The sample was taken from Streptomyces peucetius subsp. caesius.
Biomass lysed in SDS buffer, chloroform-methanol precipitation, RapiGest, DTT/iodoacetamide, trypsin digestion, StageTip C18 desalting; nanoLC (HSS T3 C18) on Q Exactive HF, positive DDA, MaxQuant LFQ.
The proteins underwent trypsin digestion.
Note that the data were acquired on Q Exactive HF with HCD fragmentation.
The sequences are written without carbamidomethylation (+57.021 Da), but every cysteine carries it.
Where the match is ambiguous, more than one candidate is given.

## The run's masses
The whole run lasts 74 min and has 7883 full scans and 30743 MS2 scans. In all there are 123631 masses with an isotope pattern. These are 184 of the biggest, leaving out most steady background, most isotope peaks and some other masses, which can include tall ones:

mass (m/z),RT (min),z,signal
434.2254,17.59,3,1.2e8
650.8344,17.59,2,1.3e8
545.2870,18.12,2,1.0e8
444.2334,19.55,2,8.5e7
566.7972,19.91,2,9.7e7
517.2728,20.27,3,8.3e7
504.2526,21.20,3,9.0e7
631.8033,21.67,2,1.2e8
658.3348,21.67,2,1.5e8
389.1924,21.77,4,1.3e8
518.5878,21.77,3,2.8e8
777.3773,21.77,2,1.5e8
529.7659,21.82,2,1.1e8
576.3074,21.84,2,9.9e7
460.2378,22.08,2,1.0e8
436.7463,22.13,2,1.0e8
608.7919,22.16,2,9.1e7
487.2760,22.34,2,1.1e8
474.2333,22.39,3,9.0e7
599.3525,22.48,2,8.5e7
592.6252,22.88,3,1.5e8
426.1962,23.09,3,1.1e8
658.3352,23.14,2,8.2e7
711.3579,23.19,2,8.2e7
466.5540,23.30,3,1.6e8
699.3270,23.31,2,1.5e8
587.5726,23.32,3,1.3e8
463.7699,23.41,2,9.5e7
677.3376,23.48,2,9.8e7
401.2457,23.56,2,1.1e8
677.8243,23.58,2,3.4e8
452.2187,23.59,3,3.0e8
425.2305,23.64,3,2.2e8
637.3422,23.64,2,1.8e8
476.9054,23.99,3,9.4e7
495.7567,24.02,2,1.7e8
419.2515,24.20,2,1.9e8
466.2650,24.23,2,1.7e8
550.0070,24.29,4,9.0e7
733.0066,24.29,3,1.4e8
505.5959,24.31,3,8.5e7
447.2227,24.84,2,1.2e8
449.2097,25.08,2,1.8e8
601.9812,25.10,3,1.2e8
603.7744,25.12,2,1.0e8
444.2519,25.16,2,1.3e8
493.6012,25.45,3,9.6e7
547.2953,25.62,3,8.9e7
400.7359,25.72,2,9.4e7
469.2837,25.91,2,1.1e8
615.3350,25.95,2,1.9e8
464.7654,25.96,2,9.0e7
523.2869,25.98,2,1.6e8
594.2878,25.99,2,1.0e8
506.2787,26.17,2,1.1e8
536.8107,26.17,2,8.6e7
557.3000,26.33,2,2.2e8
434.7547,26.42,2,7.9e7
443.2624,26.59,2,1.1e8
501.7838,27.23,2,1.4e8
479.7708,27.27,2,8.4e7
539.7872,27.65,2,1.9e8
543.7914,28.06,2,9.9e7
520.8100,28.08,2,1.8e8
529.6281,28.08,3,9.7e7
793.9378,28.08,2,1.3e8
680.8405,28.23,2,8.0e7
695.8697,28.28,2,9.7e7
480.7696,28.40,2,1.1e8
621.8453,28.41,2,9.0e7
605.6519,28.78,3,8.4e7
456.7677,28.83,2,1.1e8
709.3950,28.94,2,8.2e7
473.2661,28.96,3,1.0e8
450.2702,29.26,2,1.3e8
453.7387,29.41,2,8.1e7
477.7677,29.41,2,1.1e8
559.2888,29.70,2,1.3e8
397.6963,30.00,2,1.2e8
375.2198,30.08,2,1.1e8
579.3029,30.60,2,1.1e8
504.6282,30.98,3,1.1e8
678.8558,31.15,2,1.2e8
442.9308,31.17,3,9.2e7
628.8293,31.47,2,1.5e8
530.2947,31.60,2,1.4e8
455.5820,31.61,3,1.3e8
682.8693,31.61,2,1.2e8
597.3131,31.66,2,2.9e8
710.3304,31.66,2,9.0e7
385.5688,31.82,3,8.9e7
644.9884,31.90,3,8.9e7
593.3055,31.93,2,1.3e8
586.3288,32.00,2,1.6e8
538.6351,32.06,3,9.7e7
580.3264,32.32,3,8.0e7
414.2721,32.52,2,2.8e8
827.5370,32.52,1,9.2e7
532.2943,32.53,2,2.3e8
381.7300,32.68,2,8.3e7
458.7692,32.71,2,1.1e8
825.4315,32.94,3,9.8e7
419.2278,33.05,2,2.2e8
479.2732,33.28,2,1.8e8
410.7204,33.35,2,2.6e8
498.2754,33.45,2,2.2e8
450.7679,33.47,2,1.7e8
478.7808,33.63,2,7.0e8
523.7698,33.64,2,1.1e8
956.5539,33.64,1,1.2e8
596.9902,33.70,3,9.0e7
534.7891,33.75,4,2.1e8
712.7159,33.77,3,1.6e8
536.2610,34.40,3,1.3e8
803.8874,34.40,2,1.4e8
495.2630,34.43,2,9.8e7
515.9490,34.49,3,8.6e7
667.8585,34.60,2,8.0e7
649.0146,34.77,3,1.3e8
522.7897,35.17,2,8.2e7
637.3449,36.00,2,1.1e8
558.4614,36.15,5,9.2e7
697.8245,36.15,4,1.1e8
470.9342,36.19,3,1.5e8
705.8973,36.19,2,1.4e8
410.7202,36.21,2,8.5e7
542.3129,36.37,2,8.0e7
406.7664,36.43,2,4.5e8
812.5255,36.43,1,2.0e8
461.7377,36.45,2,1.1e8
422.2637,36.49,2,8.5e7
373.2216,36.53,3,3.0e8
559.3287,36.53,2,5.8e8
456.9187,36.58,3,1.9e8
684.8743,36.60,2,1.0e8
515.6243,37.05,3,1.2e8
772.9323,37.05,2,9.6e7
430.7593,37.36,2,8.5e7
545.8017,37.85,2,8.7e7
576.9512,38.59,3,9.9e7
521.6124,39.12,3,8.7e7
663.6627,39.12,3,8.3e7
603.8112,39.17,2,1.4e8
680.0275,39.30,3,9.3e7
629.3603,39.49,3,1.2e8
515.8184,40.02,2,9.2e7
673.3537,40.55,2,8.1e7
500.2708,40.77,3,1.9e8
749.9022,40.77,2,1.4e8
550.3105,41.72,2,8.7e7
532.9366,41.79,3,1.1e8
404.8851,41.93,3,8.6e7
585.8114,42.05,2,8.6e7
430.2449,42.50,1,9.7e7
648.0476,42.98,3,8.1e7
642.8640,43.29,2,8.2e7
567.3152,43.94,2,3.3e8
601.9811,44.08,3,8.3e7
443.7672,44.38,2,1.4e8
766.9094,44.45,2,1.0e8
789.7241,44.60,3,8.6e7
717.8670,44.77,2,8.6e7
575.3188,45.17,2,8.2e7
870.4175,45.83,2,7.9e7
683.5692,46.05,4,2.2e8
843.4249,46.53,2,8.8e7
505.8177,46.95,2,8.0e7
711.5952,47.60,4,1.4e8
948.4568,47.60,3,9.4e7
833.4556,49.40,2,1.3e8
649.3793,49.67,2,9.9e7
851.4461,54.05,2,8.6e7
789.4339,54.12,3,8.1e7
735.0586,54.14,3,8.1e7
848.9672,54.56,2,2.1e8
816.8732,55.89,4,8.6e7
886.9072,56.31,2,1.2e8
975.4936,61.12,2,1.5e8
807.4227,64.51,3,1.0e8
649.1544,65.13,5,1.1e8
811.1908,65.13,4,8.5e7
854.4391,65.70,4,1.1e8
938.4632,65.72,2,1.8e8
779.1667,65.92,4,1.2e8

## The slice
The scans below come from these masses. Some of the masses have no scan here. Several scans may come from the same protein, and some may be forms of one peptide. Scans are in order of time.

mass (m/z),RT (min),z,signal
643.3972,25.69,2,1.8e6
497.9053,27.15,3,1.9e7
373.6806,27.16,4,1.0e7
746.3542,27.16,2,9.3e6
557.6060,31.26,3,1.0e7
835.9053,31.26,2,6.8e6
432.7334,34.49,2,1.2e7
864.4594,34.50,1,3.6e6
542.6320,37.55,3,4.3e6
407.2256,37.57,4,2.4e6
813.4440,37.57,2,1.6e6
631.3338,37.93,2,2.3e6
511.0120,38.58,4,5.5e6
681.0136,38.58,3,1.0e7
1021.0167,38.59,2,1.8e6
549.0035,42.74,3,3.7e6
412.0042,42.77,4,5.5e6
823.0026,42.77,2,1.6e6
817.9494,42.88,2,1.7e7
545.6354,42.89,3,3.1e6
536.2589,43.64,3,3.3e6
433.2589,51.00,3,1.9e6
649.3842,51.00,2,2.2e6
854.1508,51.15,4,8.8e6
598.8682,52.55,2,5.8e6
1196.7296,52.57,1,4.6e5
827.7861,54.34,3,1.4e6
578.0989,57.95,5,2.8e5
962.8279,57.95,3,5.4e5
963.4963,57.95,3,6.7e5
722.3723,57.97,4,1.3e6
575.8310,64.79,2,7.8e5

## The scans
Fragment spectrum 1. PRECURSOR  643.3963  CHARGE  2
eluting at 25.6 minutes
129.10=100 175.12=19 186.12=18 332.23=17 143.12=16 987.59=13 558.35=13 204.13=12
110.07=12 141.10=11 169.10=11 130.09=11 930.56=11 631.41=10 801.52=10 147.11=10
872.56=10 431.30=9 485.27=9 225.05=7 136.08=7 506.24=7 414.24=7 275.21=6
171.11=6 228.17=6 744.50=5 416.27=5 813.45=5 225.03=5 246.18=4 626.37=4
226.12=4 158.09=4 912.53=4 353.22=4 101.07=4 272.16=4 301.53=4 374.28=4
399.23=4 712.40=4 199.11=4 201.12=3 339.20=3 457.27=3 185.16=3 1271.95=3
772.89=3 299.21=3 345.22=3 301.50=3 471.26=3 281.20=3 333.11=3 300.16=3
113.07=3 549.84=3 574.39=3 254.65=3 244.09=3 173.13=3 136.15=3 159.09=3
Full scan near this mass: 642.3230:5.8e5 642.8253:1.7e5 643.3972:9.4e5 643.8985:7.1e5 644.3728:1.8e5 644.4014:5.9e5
Fragment assignments: nothing assigned
Hits: none found

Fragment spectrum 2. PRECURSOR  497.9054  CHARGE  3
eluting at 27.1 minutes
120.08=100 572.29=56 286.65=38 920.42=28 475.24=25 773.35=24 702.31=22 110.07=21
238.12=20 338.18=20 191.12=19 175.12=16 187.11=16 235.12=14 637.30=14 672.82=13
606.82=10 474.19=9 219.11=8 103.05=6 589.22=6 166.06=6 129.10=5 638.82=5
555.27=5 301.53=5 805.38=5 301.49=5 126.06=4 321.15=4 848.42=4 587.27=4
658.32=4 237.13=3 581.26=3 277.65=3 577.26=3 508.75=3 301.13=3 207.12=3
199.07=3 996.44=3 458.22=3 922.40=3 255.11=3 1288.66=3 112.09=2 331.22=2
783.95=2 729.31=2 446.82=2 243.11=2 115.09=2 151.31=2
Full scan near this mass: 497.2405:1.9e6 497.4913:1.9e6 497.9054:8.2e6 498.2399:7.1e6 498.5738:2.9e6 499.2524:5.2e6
Fragment assignments:
110.07	imm H
112.09	imm R-NH3
120.08	imm F
175.12	y1
191.12	a2
207.12	int(PH-CO)
219.11	b2
235.12	int(PH)
238.12	y3^2
286.65	y4^2
301.13	int(HY)
321.15	y2-NH3
338.18	y2
458.22	y3-NH3
474.19	int(DRSD)
475.24	y3
555.27	y4-NH3
572.29	y4
637.30	y10^2
672.82	y11^2
805.38	b7
920.42	b8
Hits: {"FAIDRSDDPHYR": "secure, 99%"}

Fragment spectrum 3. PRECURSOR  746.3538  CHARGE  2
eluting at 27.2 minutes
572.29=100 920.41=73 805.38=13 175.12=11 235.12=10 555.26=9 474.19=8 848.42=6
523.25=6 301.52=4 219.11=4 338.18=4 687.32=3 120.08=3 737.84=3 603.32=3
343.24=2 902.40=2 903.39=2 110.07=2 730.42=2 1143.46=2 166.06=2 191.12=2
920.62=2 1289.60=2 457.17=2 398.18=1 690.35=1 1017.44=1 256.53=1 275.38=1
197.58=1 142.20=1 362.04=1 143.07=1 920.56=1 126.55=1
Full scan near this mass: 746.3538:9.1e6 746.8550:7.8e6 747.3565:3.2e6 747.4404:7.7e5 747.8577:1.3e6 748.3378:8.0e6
The same neutral mass as scan 2, in a different charge state and at about the same time. Shared peaks include that scan's b2, b7, b8, y1, y2 and y4.
Fragment assignments:
110.07	imm H
120.08	imm F
175.12	y1
191.12	a2
219.11	b2
235.12	int(PH)
338.18	y2
398.18	int(PHY)
474.19	int(DRSD)
523.25	y8^2
555.26	y4-NH3
572.29	y4
603.32	b5
687.32	y5
690.35	b6
737.84	p-NH3^2
805.38	b7
902.40	b8-H2O
903.39	b8-NH3
920.41	b8
Hits: {"FAIDRSDDPHYR": "secure, 99%"}

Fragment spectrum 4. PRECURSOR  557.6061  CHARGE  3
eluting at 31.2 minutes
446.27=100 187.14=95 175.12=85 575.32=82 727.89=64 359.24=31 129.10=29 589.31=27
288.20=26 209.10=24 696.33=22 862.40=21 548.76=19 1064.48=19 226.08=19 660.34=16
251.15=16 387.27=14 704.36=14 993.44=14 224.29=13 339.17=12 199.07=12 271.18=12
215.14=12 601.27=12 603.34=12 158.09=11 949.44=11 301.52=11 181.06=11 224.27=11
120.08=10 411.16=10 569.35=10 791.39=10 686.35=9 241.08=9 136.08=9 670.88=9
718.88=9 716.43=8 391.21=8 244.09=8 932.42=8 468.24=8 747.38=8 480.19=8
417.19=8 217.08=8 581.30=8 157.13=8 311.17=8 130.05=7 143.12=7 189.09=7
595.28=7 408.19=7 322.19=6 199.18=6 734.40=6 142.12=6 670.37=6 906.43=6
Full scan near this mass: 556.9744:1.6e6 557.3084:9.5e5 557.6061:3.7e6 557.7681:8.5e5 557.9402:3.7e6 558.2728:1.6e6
Fragment assignments:
158.09	y1-NH3
175.12	y1
189.09	int(SE-CO)
199.07	int(SE-H2O)
209.10	int(HA)
217.08	int(SE)
226.08	b2-H2O
244.09	b2
251.15	int(IH)
271.18	y2-NH3
288.20	y2
322.19	int(IHA)
339.17	b3-H2O
359.24	y3
411.16	int(HASD)
446.27	y4
575.32	y5
589.31	b5-H2O
601.27	y11^2
660.34	b6-H2O
686.35	y6-H2O
704.36	y6
747.38	b7-H2O
791.39	y7
862.40	b8-H2O
906.43	y8
949.44	b9-H2O
993.44	y9
1064.48	y10
Hits: {"ENLIHASDSEESAIR": "secure, 99%"}

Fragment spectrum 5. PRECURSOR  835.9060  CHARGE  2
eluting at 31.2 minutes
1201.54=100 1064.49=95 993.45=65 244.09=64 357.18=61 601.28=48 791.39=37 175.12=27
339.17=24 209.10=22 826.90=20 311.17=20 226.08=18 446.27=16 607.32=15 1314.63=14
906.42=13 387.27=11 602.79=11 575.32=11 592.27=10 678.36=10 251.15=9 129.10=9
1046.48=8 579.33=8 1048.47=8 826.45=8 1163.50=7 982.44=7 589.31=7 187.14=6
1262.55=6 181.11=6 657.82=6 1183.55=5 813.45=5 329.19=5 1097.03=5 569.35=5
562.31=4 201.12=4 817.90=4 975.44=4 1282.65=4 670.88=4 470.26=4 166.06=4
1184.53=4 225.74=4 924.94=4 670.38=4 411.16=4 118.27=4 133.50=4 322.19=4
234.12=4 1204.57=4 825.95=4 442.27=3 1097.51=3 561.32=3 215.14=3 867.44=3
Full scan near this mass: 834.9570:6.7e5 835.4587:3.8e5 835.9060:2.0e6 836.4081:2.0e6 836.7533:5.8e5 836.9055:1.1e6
Same neutral mass as scan 4, in a different charge state and at about the same time. Recurring here: that scan's y1, y4, y5, y7, y8, y9, y10 and y11^2.
Fragment assignments:
175.12	y1
181.11	int(HA-CO)
209.10	int(HA)
226.08	b2-H2O
244.09	b2
251.15	int(IH)
322.19	int(IHA)
329.19	a3
339.17	b3-H2O
357.18	b3
411.16	int(HASD)
442.27	a4
446.27	y4
470.26	b4
575.32	y5
579.33	a5
589.31	b5-H2O
592.27	y11-H2O^2
601.28	y11^2
607.32	b5
657.82	y12^2
678.36	b6
791.39	y7
826.90	p-H2O^2
906.42	y8
975.44	y9-H2O
993.45	y9
1046.48	y10-H2O
1064.49	y10
1201.54	y11
1314.63	y12
Hits: {"ENLIHASDSEESAIR": "secure, 99%"}

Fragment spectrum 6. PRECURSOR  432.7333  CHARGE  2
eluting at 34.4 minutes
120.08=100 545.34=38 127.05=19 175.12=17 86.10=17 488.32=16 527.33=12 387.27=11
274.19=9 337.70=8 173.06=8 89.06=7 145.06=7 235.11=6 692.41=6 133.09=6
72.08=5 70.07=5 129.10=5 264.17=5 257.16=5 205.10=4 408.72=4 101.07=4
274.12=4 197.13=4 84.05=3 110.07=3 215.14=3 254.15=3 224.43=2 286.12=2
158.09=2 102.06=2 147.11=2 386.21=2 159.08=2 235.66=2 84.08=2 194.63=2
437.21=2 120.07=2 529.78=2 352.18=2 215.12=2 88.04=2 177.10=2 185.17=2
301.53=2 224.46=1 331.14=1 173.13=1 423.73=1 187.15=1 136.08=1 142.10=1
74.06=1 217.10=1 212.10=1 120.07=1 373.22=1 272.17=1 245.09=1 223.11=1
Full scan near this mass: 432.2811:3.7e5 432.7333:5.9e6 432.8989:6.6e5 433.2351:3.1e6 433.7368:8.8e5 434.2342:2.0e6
Fragment assignments:
72.08	imm V
74.06	imm T
86.10	imm L/I
88.04	imm D
120.08	imm F
145.06	a2
158.09	y1-NH3
159.08	int(GT)
173.06	b2
175.12	y1
187.15	int(TI-CO)
197.13	int(TI-H2O)
205.10	int(FG)
215.14	int(TI)
235.66	y4-H2O^2
257.16	y2-NH3
264.17	y5-H2O^2
274.19	y2
337.70	y6-H2O^2
387.27	y3
423.73	p-H2O^2
488.32	y4
527.33	y5-H2O
545.34	y5
692.41	y6
Hits: {"GDFGTIVR": "secure, 99%"}

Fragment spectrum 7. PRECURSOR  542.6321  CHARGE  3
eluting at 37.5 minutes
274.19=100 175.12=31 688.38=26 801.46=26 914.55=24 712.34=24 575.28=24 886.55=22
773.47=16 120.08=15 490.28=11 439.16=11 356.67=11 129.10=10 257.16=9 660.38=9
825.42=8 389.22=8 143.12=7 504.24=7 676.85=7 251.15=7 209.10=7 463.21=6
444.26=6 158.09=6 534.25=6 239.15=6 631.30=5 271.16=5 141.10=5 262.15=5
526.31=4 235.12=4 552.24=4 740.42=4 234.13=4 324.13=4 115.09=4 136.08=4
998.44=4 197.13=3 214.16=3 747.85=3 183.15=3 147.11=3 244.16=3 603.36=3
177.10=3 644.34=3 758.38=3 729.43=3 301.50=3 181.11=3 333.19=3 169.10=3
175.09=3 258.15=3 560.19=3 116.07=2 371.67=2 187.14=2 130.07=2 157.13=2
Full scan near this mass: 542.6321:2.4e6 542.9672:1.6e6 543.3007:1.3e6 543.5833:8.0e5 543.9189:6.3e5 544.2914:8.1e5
Fragment assignments:
120.08	b2-NH3^2
158.09	y1-NH3
175.12	y1
181.11	int(HA-CO)
209.10	int(HA)
239.15	b2-NH3
251.15	int(LH)
257.16	y2-NH3
262.15	b5-H2O^2
271.16	b5^2
274.19	y2
324.13	int(HAD)
356.67	y6^2
389.22	y3
439.16	int(HADD)
444.26	b4
504.24	y4
526.31	b9^2
575.28	y5
660.38	a6
676.85	b12^2
688.38	b6
712.34	y6
773.47	a7
801.46	b7
825.42	y7
886.55	a8
914.55	b8
Hits: {"VRTSPFLLHADDVR": "secure, 99%"}

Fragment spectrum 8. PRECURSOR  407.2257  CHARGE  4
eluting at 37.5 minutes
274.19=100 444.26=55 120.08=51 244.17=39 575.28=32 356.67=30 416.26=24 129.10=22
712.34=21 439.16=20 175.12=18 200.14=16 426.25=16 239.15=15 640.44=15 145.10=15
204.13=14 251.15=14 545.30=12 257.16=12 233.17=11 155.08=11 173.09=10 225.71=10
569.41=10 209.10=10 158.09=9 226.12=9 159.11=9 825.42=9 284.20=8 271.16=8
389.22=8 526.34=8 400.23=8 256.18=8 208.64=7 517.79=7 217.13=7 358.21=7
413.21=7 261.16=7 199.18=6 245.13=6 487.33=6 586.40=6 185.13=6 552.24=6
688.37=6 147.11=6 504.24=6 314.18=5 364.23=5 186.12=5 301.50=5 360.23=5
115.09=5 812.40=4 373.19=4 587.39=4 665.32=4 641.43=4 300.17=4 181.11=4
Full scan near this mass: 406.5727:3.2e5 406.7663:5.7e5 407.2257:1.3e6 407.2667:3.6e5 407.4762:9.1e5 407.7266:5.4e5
Same neutral mass as scan 7, at another charge and at about the same time. Recurring here: that scan's y1, y2, y3, y4, y5, y6, y6^2 and y7.
Fragment assignments:
120.08	b2-NH3^2
158.09	y1-NH3
175.12	y1
181.11	int(HA-CO)
209.10	int(HA)
217.13	int(PF-CO)
233.17	int(FL-CO)
239.15	b2-NH3
245.13	int(PF)
251.15	int(LH)
256.18	b2
257.16	y2-NH3
261.16	int(FL)
271.16	b5^2
274.19	y2
356.67	y6^2
358.21	int(PFL)
364.23	int(LLH)
389.22	y3
413.21	y7^2
416.26	a4
426.25	b4-H2O
439.16	int(HADD)
444.26	b4
504.24	y4
517.79	b9-NH3^2
575.28	y5
688.37	b6
712.34	y6
825.42	y7
Hits: {"VRTSPFLLHADDVR": "secure, 99%"}

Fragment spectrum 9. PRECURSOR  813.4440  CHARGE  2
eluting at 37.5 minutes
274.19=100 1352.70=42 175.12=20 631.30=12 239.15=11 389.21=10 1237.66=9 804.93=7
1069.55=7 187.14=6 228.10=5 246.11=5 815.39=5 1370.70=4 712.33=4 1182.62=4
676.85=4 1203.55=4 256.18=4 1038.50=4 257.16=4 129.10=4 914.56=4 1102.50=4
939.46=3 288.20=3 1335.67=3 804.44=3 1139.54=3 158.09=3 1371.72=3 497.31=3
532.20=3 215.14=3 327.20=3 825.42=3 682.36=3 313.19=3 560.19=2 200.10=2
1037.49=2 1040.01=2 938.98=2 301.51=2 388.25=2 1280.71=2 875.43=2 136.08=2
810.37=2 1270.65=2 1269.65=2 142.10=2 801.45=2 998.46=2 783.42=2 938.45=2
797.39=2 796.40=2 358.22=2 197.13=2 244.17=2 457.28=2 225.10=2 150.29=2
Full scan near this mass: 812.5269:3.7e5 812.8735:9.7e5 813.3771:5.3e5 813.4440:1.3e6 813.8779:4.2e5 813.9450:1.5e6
The same neutral mass as scan 8, at another charge and at about the same time. Recurring here: that scan's b2, y1, y2, y3, y6 and y7.
Fragment assignments:
158.09	y1-NH3
175.12	y1
239.15	b2-NH3
256.18	b2
257.16	y2-NH3
274.19	y2
358.22	int(PFL)
389.21	y3
676.85	b12^2
712.33	y6
801.45	b7
804.44	p-H2O^2
804.93	p-NH3^2
825.42	y7
914.56	b8
1182.62	y10
1237.66	b11
1269.65	y11
1270.65	y11 isotope
1335.67	b12-NH3
1352.70	b12
1370.70	y12
Hits: {"VRTSPFLLHADDVR": "secure, 99%"}

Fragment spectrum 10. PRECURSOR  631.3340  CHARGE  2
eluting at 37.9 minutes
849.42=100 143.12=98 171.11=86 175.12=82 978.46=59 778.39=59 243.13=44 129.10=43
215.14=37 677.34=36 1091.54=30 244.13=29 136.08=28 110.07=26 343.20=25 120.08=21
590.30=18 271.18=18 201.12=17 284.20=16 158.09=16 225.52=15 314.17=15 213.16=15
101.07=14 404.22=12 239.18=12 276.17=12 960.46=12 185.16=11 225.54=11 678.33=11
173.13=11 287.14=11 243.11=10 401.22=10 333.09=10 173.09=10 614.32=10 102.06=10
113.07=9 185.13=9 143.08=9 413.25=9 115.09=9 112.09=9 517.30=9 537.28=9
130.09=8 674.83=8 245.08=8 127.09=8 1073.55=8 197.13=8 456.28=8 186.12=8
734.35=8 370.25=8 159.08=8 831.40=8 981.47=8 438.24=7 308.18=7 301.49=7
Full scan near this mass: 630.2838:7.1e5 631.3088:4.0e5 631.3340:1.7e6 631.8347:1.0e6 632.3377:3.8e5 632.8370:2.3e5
Fragment assignments:
101.07	imm Q
102.06	imm E
112.09	imm R-NH3
143.12	a2
158.09	y1-NH3
171.11	b2
173.09	int(AT)
175.12	y1
185.16	int(VL-CO)
213.16	int(VL)
215.14	int(LE-CO)
243.13	int(LE)
276.17	y2
284.20	b3
314.17	int(LEA)
404.22	y3
537.28	y9-H2O^2
590.30	y4
677.34	y5
778.39	y6
849.42	y7
960.46	y8-H2O
978.46	y8
1091.54	y9
Hits: {"AVLEATSWQTR": "secure, 99%"}

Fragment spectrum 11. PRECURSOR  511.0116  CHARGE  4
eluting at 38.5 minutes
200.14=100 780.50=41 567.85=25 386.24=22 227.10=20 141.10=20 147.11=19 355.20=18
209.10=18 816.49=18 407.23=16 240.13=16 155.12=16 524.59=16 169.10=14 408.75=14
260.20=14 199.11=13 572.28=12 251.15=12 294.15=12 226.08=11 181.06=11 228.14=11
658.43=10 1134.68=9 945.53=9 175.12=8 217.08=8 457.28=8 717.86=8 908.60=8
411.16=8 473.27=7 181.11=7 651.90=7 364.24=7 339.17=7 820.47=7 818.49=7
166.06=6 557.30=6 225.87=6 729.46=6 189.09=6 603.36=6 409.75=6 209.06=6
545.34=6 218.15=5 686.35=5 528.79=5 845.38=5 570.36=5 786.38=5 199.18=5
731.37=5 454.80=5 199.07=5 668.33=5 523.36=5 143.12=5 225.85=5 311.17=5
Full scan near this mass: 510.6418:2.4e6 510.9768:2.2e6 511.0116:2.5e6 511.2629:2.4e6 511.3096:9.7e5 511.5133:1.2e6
Compared with scan 5, this peptide measures about 370.22 Da heavier. Shifted by that mass, divided by the ion's charge: that scan's y1 to 545.34 (y4 here), y4 to 816.49 (y7 here), y5 to 945.53 (y8 here), y11^2 to 786.38 (y14^2 here).
Fragment assignments:
147.11	y1
226.08	b2-H2O
260.20	y2
339.17	b3-H2O
408.75	y7^2
411.16	int(HASD)
473.27	y8^2
524.59	y14^3
528.79	y9-H2O^2
545.34	y4
658.43	y5
717.86	y13^2
729.46	y6
786.38	y14^2
816.49	y7
945.53	y8
Hits: {"ENLIHASDSEESAIRELK": "secure, 99%"}

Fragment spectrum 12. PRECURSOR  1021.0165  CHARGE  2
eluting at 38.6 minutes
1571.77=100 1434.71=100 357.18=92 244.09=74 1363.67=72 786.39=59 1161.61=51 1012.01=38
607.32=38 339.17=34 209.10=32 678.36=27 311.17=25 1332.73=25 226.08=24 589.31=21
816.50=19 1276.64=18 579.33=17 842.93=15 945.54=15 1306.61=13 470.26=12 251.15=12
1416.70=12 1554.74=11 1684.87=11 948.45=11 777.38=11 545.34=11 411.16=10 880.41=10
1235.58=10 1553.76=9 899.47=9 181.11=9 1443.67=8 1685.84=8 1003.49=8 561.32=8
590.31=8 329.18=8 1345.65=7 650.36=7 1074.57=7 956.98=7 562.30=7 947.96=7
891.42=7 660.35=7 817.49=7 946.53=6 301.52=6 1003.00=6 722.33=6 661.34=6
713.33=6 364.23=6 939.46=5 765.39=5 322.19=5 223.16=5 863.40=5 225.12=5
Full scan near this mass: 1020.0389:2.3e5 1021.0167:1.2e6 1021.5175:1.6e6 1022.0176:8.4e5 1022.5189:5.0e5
Same neutral mass as scan 11, at another charge and at about the same time. Shared peaks include scan 11's y4, y7, y8 and y14^2.
Fragment assignments:
181.11	int(HA-CO)
209.10	int(HA)
223.16	int(IH-CO)
226.08	b2-H2O
244.09	b2
251.15	int(IH)
322.19	int(IHA)
329.18	a3
339.17	b3-H2O
357.18	b3
364.23	int(LIH)
411.16	int(HASD)
470.26	b4
545.34	y4
579.33	a5
589.31	b5-H2O
607.32	b5
650.36	a6
660.35	b6-H2O
661.34	b6-NH3
678.36	b6
765.39	b7
777.38	y14-H2O^2
786.39	y14^2
816.50	y7
842.93	y15^2
880.41	b8
891.42	b16^2
899.47	y16^2
945.54	y8
947.96	b17^2
1012.01	p-H2O^2
1074.57	y9
1161.61	y10
1276.64	y11
1345.65	y12-H2O
1363.67	y12
1416.70	y13-H2O
1434.71	y13
1553.76	y14-H2O
1554.74	y14-NH3
1571.77	y14
Hits: {"ENLIHASDSEESAIRELK": "secure, 99%"}

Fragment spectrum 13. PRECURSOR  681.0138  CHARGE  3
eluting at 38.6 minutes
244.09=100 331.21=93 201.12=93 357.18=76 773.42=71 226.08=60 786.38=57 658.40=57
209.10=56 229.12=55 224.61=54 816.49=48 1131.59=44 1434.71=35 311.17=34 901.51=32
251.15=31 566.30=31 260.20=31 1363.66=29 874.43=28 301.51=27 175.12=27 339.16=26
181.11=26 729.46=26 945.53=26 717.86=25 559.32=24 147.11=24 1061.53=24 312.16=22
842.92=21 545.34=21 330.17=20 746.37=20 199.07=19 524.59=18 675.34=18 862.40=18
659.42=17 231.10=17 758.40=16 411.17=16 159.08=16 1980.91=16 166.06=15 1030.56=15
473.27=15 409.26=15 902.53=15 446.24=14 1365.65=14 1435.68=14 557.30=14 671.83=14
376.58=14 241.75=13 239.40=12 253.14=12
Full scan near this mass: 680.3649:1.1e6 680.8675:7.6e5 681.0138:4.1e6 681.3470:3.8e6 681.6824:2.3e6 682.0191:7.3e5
Same neutral mass as scan 12, in a different charge state and at about the same time. Recurring here: that scan's b3, y4, y7, y8, y12, y13, y14^2 and y15^2.
Fragment assignments:
147.11	y1
226.08	b2-H2O
244.09	b2
260.20	y2
339.16	b3-H2O
357.18	b3
411.17	int(HASD)
473.27	y8^2
545.34	y4
675.34	p-NH3^3
717.86	y13^2
729.46	y6
786.38	y14^2
816.49	y7
842.92	y15^2
862.40	b8-H2O
945.53	y8
1363.66	y12
1434.71	y13
Hits: {"ENLIHASDSEESAIRELK": "secure, 99%"}
Probably mixed in: DITEKDVLDGVR, charge 2, m/z 680.36; its peaks: y1 175.12, b2 229.12, b3 330.17, y3 331.21, y4 446.24, y5 559.32, y7 773.42, y8 901.51, y9 1030.56, y10 1131.59

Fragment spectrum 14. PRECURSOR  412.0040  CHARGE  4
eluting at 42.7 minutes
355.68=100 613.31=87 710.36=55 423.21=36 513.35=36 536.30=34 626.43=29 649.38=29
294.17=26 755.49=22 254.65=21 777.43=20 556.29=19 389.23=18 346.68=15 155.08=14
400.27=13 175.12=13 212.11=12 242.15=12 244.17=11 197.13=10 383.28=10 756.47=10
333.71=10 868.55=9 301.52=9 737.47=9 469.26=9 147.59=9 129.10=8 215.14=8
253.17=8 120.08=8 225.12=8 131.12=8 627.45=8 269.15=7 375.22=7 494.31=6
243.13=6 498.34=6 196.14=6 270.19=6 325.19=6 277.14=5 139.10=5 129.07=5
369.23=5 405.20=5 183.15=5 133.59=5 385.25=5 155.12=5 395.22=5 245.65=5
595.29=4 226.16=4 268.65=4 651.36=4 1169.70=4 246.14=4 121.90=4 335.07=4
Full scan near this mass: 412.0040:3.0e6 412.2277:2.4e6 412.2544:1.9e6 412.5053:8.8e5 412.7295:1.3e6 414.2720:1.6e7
Fragment assignments:
129.10	y1-H2O
147.59	b2^2
212.11	b3^2
226.16	y2-H2O
244.17	y2
268.65	b4^2
277.14	b2-NH3
294.17	b2
325.19	b5^2
369.23	y6-H2O^2
383.28	int(LLR)
389.23	b6^2
395.22	a3
400.27	y3
405.20	b3-H2O
423.21	b3
513.35	y4
536.30	b4
626.43	y5
649.38	b5
737.47	y6-H2O
755.49	y6
777.43	b6
868.55	y7
Hits: {"RHEILQLELLRPK": "secure, 99%"}
Probably mixed in: IPGSFFR, charge 2, m/z 412.23; its peaks: y1 175.12, y3 469.26, y4 556.29, y5 613.31, y6 710.36

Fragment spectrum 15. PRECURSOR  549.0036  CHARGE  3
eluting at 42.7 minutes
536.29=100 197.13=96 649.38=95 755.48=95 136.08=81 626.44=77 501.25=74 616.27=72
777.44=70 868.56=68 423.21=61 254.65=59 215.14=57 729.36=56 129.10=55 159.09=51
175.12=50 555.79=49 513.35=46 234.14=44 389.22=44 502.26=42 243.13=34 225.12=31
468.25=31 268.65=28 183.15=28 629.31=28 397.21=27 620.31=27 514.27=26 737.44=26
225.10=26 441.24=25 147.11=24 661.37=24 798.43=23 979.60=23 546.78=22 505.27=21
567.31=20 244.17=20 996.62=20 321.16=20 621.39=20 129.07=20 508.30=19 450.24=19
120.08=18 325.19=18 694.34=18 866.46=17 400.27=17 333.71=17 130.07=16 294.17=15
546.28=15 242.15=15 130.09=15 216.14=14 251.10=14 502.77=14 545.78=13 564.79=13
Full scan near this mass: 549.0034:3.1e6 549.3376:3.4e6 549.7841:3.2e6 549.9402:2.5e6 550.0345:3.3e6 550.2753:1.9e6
The same neutral mass as scan 14, in a different charge state and at about the same time. Shared peaks include that scan's b6, b6^2, y2, y3, y4, y5, y6 and y7.
Fragment assignments:
129.10	y1-H2O
130.09	y1-NH3
147.11	y1
244.17	y2
268.65	b4^2
294.17	b2
325.19	b5^2
389.22	b6^2
400.27	y3
423.21	b3
508.30	a4
513.35	y4
536.29	b4
621.39	a5
626.44	y5
649.38	b5
755.48	y6
777.44	b6
868.56	y7
979.60	y8-NH3
996.62	y8
Hits: {"RHEILQLELLRPK": "secure, 99%"}

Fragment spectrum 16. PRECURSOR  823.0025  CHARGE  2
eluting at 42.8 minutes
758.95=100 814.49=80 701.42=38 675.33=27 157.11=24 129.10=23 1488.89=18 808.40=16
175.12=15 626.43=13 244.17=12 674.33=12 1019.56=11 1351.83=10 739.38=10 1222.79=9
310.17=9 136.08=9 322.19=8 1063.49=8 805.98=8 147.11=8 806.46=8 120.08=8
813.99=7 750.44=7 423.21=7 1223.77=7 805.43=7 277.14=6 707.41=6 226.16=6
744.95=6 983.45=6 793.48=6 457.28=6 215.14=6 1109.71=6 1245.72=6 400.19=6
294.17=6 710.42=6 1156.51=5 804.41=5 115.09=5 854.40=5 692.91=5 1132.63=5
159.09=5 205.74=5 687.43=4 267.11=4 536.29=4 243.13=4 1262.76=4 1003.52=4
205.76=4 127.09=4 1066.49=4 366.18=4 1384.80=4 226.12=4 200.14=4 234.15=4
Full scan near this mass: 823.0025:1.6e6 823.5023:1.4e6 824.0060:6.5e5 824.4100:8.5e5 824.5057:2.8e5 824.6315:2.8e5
The same neutral mass as scan 15, in a different charge state and at about the same time. Recurring here: scan 15's b2, b3, b4, y1, y2 and y5.
Fragment assignments:
129.10	y1-H2O
147.11	y1
226.16	y2-H2O
244.17	y2
277.14	b2-NH3
294.17	b2
423.21	b3
536.29	b4
626.43	y5
692.91	b11-NH3^2
701.42	b11^2
744.95	y12^2
813.99	p-H2O^2
814.49	p-NH3^2
1019.56	b8
1109.71	y9
1222.79	y10
1245.72	b10
1351.83	y11
1384.80	b11-NH3
1488.89	y12
Hits: {"RHEILQLELLRPK": "secure, 99%"}

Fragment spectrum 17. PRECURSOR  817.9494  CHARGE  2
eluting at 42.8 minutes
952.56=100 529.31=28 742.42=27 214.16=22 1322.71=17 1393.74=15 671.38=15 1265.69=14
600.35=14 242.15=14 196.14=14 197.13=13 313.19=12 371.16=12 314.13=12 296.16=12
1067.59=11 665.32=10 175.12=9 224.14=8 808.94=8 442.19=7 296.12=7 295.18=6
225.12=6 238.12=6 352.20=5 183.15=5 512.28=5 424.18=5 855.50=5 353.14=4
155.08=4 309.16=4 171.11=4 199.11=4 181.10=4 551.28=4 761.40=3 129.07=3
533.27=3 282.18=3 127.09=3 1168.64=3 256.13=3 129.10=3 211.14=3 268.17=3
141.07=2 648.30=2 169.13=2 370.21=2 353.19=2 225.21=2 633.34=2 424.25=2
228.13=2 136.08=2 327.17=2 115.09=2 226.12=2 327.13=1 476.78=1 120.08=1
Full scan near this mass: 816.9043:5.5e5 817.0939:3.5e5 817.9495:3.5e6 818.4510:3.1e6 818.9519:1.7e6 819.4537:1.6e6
Fragment assignments:
127.09	int(GP-CO)
129.07	int(AG)
155.08	int(GP)
171.11	int(PT-CO)
175.12	y1
181.10	int(PT-H2O)
183.15	int(PI-CO)
199.11	int(PT)
211.14	int(PI)
214.16	a2
224.14	b2-H2O
225.12	b2-NH3
226.12	int(AGP)
238.12	int(GPT-H2O)
242.15	b2
256.13	int(GPT)
282.18	int(PIA)
295.18	b3-H2O
296.12	int(PTD-H2O)
296.16	b3-NH3
313.19	b3
314.13	int(PTD)
327.17	int(AGPT)
352.20	b4-H2O
353.19	b4-NH3
370.21	b4
371.16	int(GPTD)
424.25	int(PIAAA)
476.78	y10^2
512.28	y5-NH3
529.31	y5
551.28	b6-NH3
600.35	y6
633.34	y13^2
665.32	b7-H2O
671.38	y7
742.42	y8
808.94	p-H2O^2
855.50	y9
952.56	y10
1067.59	y11
1168.64	y12
1265.69	y13
1322.71	y14
1393.74	y15
Hits: {"QLAGPTDPIAAAPGSIR": "secure, 99%"}

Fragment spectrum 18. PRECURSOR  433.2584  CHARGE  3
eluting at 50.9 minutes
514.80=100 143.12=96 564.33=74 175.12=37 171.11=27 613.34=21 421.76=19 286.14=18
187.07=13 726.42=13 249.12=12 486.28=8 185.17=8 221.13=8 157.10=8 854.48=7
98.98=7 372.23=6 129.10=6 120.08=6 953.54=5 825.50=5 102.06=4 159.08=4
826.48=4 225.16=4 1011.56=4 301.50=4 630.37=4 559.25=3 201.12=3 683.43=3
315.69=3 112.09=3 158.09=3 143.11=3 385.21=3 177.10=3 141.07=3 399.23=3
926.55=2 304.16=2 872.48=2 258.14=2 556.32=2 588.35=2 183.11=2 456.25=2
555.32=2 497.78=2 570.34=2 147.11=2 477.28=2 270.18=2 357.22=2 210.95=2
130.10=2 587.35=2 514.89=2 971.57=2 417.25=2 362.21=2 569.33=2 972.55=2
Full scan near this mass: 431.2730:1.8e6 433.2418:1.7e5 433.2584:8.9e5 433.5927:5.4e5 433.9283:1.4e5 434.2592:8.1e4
Fragment assignments:
102.06	imm E
112.09	imm R-NH3
129.10	int(VG-CO)
143.12	a2
157.10	int(VG)
158.09	y1-NH3
159.08	int(GE-CO)
171.11	b2
175.12	y1
187.07	int(GE)
270.18	b3
286.14	int(VGE)
304.16	y2
315.69	y5^2
372.23	y6^2
385.21	int(VGEV)
399.23	int(LVGE)
417.25	y3
421.76	y7^2
477.28	y8-H2O^2
486.28	y8^2
514.80	y9^2
556.32	y4-NH3
564.33	y10^2
613.34	y5-NH3
630.37	y5
726.42	y6-NH3
825.50	y7-NH3
971.57	y8
1011.56	y9-NH3
Hits: {"GLVGEVIGRIER": "secure, 99%"}

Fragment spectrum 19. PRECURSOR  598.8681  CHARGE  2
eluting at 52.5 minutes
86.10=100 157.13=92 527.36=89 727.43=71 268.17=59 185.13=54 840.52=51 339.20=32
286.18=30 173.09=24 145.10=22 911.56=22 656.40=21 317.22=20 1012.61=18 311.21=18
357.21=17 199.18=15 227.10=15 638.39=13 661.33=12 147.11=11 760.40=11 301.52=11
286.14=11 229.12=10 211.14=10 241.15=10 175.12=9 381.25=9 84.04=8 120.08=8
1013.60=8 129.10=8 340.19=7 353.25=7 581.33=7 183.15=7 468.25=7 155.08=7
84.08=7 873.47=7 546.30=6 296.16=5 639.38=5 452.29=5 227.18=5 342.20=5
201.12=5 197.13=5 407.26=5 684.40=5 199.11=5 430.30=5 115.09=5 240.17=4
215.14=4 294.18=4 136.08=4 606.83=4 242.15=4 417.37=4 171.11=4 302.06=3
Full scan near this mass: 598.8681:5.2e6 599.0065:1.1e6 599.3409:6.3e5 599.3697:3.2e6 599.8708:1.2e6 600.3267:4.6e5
Fragment assignments:
84.04	imm E-H2O
84.08	imm K-NH3
86.10	imm L/I
129.10	y1-H2O
145.10	int(TA-CO)
147.11	y1
155.08	int(TA-H2O)
157.13	a2
171.11	int(LG)
173.09	int(TA)
183.15	int(PL-CO)
185.13	b2
197.13	int(LT-H2O)
199.11	int(EP-CO)
211.14	int(PL)
215.14	int(LT)
227.10	int(EP)
268.17	b3-H2O
286.18	b3
317.22	y3
339.20	b4-H2O
357.21	b4
381.25	int(PLGL)
430.30	y4
452.29	b5-H2O
527.36	y5
638.39	y6-H2O
639.38	y6-NH3
656.40	y6
727.43	y7
840.52	y8
911.56	y9
1012.61	y10
Hits: {"ALTALAEPLGLK": "secure, 99%"}

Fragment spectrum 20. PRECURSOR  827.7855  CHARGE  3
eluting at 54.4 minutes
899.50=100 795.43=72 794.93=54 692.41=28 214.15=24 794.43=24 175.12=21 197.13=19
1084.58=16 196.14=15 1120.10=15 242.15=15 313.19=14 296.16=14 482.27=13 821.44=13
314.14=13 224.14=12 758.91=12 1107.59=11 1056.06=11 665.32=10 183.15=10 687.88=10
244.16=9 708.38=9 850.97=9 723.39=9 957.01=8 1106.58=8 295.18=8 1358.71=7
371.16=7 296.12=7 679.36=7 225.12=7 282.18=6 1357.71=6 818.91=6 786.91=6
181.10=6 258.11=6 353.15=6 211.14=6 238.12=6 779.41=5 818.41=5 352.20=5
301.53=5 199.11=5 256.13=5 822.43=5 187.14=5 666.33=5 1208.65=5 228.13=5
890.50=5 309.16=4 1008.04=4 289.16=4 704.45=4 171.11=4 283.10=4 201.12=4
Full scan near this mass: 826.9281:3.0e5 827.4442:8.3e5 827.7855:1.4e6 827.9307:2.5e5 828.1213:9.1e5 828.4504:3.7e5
Fragment assignments:
171.11	int(PT-CO)
175.12	y1
181.10	int(PT-H2O)
183.15	int(PI-CO)
199.11	int(PT)
201.12	int(SI)
211.14	int(PI)
214.15	a2
224.14	b2-H2O
225.12	b2-NH3
238.12	int(GPT-H2O)
242.15	b2
256.13	int(GPT)
282.18	int(PIA)
295.18	b3-H2O
296.12	int(PTD-H2O)
296.16	b3-NH3
313.19	b3
314.14	int(PTD)
352.20	b4-H2O
371.16	int(GPTD)
665.32	b7-H2O
679.36	y13-NH3^2
687.88	y13^2
692.41	y6
723.39	y14^2
758.91	y15^2
794.43	y16^2
794.93	y16^2 isotope
795.43	y16^2 2nd isotope
821.44	p-H2O^3
850.97	y17^2
890.50	y18-H2O^2
899.50	y18^2
957.01	y19^2
1056.06	y21^2
1084.58	y22^2
1106.58	b12
1107.59	b12 isotope
1120.10	y23^2
1357.71	y13-NH3
1358.71	y13-NH3 isotope
Hits: {"QLAGPTDPIAAAPGSIRGDFGTIVR as its M+1 isotope": "secure, 99%"}

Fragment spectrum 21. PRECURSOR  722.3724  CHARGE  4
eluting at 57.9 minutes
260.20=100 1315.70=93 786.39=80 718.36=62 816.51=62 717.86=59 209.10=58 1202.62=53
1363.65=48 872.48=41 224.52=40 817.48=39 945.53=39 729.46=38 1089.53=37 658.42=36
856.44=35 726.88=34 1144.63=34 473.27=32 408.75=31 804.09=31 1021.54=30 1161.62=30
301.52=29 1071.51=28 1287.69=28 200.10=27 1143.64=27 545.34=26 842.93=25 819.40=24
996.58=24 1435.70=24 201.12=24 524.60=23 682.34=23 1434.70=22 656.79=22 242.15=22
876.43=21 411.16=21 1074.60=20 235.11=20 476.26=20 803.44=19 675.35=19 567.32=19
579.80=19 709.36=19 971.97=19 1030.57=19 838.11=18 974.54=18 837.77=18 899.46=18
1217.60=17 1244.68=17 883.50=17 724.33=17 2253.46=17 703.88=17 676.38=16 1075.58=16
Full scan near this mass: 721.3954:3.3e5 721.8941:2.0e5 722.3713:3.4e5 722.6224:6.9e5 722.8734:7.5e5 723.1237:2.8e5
Relative to scan 13, this peptide measures about 845.44 Da heavier. Recurring here: scan 13's y7, y8, y8^2, y12, y13, y13^2, y14^2 and y15^2. Moved by the same mass: that scan's b2 to 1089.53 (b10 here), b3 to 1202.62 (b11 here).
Fragment assignments:
209.10	int(HA)
260.20	y2
408.75	y7^2
411.16	int(HASD)
473.27	y8^2
524.60	y14^3
545.34	y4
658.42	y5
682.34	y12^2
717.86	y13^2
718.36	b13-NH3^2
726.88	b13^2
729.46	y6
786.39	y14^2
816.51	y7
842.93	y15^2
856.44	y23^3
876.43	b24^3
899.46	y16^2
945.53	y8
1071.51	b10-H2O
1074.60	y9
1089.53	b10
1161.62	y10
1202.62	b11
1315.70	b12
1363.65	y12
1434.70	y13
1435.70	y13 isotope
Hits: {"GDFGTIVRENLIHASDSEESAIRELK": "secure, 99%"}

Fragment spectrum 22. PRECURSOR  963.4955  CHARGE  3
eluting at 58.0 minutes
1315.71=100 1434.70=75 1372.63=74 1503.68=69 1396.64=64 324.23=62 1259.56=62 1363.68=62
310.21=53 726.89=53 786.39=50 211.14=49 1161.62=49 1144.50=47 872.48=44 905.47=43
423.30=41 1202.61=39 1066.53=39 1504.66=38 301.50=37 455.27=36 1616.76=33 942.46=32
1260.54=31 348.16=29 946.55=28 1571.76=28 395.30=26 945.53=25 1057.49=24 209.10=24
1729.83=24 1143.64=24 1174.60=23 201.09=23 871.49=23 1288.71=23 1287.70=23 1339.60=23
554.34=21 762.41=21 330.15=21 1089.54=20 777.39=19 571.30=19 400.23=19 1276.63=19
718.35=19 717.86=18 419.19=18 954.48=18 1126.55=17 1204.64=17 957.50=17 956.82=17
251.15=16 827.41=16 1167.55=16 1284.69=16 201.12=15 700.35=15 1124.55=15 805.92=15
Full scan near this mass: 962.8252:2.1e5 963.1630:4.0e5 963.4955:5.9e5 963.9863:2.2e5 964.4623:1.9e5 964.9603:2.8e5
Fragment assignments:
400.23	y7-NH3^2
717.86	y13^2
726.89	b13^2
762.41	b14^2
777.39	y14-H2O^2
786.39	y14^2
805.92	b15^2
945.53	y8
956.82	p-H2O^3
957.50	b9-H2O
1089.54	b10
1161.62	y10
1202.61	b11
1276.63	y11
1315.71	b12
1363.68	y12
1434.70	y13
1571.76	y14
Hits: {"GDFGTIVRENLIHASDSEESAIRELK as its M+2 isotope": "probable, 90%"}

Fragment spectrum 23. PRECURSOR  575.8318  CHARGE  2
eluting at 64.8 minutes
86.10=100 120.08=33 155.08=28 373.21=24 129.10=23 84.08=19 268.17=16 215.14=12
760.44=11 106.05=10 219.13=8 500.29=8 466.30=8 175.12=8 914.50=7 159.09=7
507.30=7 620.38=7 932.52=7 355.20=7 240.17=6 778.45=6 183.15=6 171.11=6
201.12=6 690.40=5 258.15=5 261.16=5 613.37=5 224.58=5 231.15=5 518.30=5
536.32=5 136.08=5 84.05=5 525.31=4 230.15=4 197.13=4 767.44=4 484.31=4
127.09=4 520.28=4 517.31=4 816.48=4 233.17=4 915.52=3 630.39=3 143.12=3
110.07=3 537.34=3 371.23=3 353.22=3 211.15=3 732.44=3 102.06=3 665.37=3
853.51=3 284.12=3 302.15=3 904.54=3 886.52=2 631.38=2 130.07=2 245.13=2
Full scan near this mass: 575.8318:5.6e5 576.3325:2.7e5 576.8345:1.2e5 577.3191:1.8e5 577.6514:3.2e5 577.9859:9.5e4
Fragment assignments:
84.05	imm E-H2O
84.08	imm K-NH3
86.10	imm L/I
102.06	a1
106.05	y1
120.08	imm F
127.09	int(PG-CO)
143.12	int(GL-CO)
155.08	int(PG)
171.11	int(GL)
201.12	y2-H2O
215.14	a2
219.13	y2
233.17	int(IF-CO)
245.13	int(FP)
258.15	y3-H2O
261.16	int(IF)
268.17	int(PGL)
302.15	int(FPG)
353.22	b3-H2O
355.20	y4-H2O
371.23	b3
373.21	y4
466.30	b4-H2O
484.31	b4
520.28	y5
536.32	int(KIFF)
613.37	b5-H2O
631.38	b5
760.44	b6-H2O
778.45	b6
932.52	b8
Hits: {"ELKIFFPGLS": "secure, 99%"}

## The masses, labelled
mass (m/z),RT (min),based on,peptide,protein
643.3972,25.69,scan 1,not assigned,-
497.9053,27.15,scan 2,FAIDRSDDPHYR,-
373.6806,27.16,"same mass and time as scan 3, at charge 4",FAIDRSDDPHYR,-
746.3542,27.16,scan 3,FAIDRSDDPHYR,-
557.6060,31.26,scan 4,ENLIHASDSEESAIR,ndk
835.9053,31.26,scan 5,ENLIHASDSEESAIR,ndk
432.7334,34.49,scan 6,GDFGTIVR,ndk
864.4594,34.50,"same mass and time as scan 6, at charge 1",GDFGTIVR,ndk
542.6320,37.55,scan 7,VRTSPFLLHADDVR,-
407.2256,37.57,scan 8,VRTSPFLLHADDVR,-
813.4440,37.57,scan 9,VRTSPFLLHADDVR,-
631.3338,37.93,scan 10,AVLEATSWQTR,-
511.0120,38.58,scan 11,ENLIHASDSEESAIRELK,ndk
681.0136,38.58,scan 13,ENLIHASDSEESAIRELK,ndk
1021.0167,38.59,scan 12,ENLIHASDSEESAIRELK,ndk
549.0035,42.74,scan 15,RHEILQLELLRPK,-
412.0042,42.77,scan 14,RHEILQLELLRPK,-
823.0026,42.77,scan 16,RHEILQLELLRPK,-
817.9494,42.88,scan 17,QLAGPTDPIAAAPGSIR,ndk
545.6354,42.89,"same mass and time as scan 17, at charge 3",QLAGPTDPIAAAPGSIR,ndk
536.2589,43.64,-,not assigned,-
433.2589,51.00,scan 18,GLVGEVIGRIER,ndk
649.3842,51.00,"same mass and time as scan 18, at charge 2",GLVGEVIGRIER,ndk
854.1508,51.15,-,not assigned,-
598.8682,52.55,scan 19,ALTALAEPLGLK,-
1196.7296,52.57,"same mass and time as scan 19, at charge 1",ALTALAEPLGLK,-
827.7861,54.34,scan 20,QLAGPTDPIAAAPGSIRGDFGTIVR as its M+1 isotope,ndk
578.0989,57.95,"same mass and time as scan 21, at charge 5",GDFGTIVRENLIHASDSEESAIRELK,ndk
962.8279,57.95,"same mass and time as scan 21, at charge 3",GDFGTIVRENLIHASDSEESAIRELK,ndk
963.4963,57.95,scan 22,GDFGTIVRENLIHASDSEESAIRELK as its M+2 isotope,ndk
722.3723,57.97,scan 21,GDFGTIVRENLIHASDSEESAIRELK,ndk
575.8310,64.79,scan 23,ELKIFFPGLS,ndk

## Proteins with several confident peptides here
- Scans 4, 5, 6, 11, 12, 13, 17, 18, 20, 21, 22 and 23: 8 peptides of Nucleoside diphosphate kinase (ndk, A0ABY6I815). These scans cover residues 17-28 and 88-137 of its 137 residues.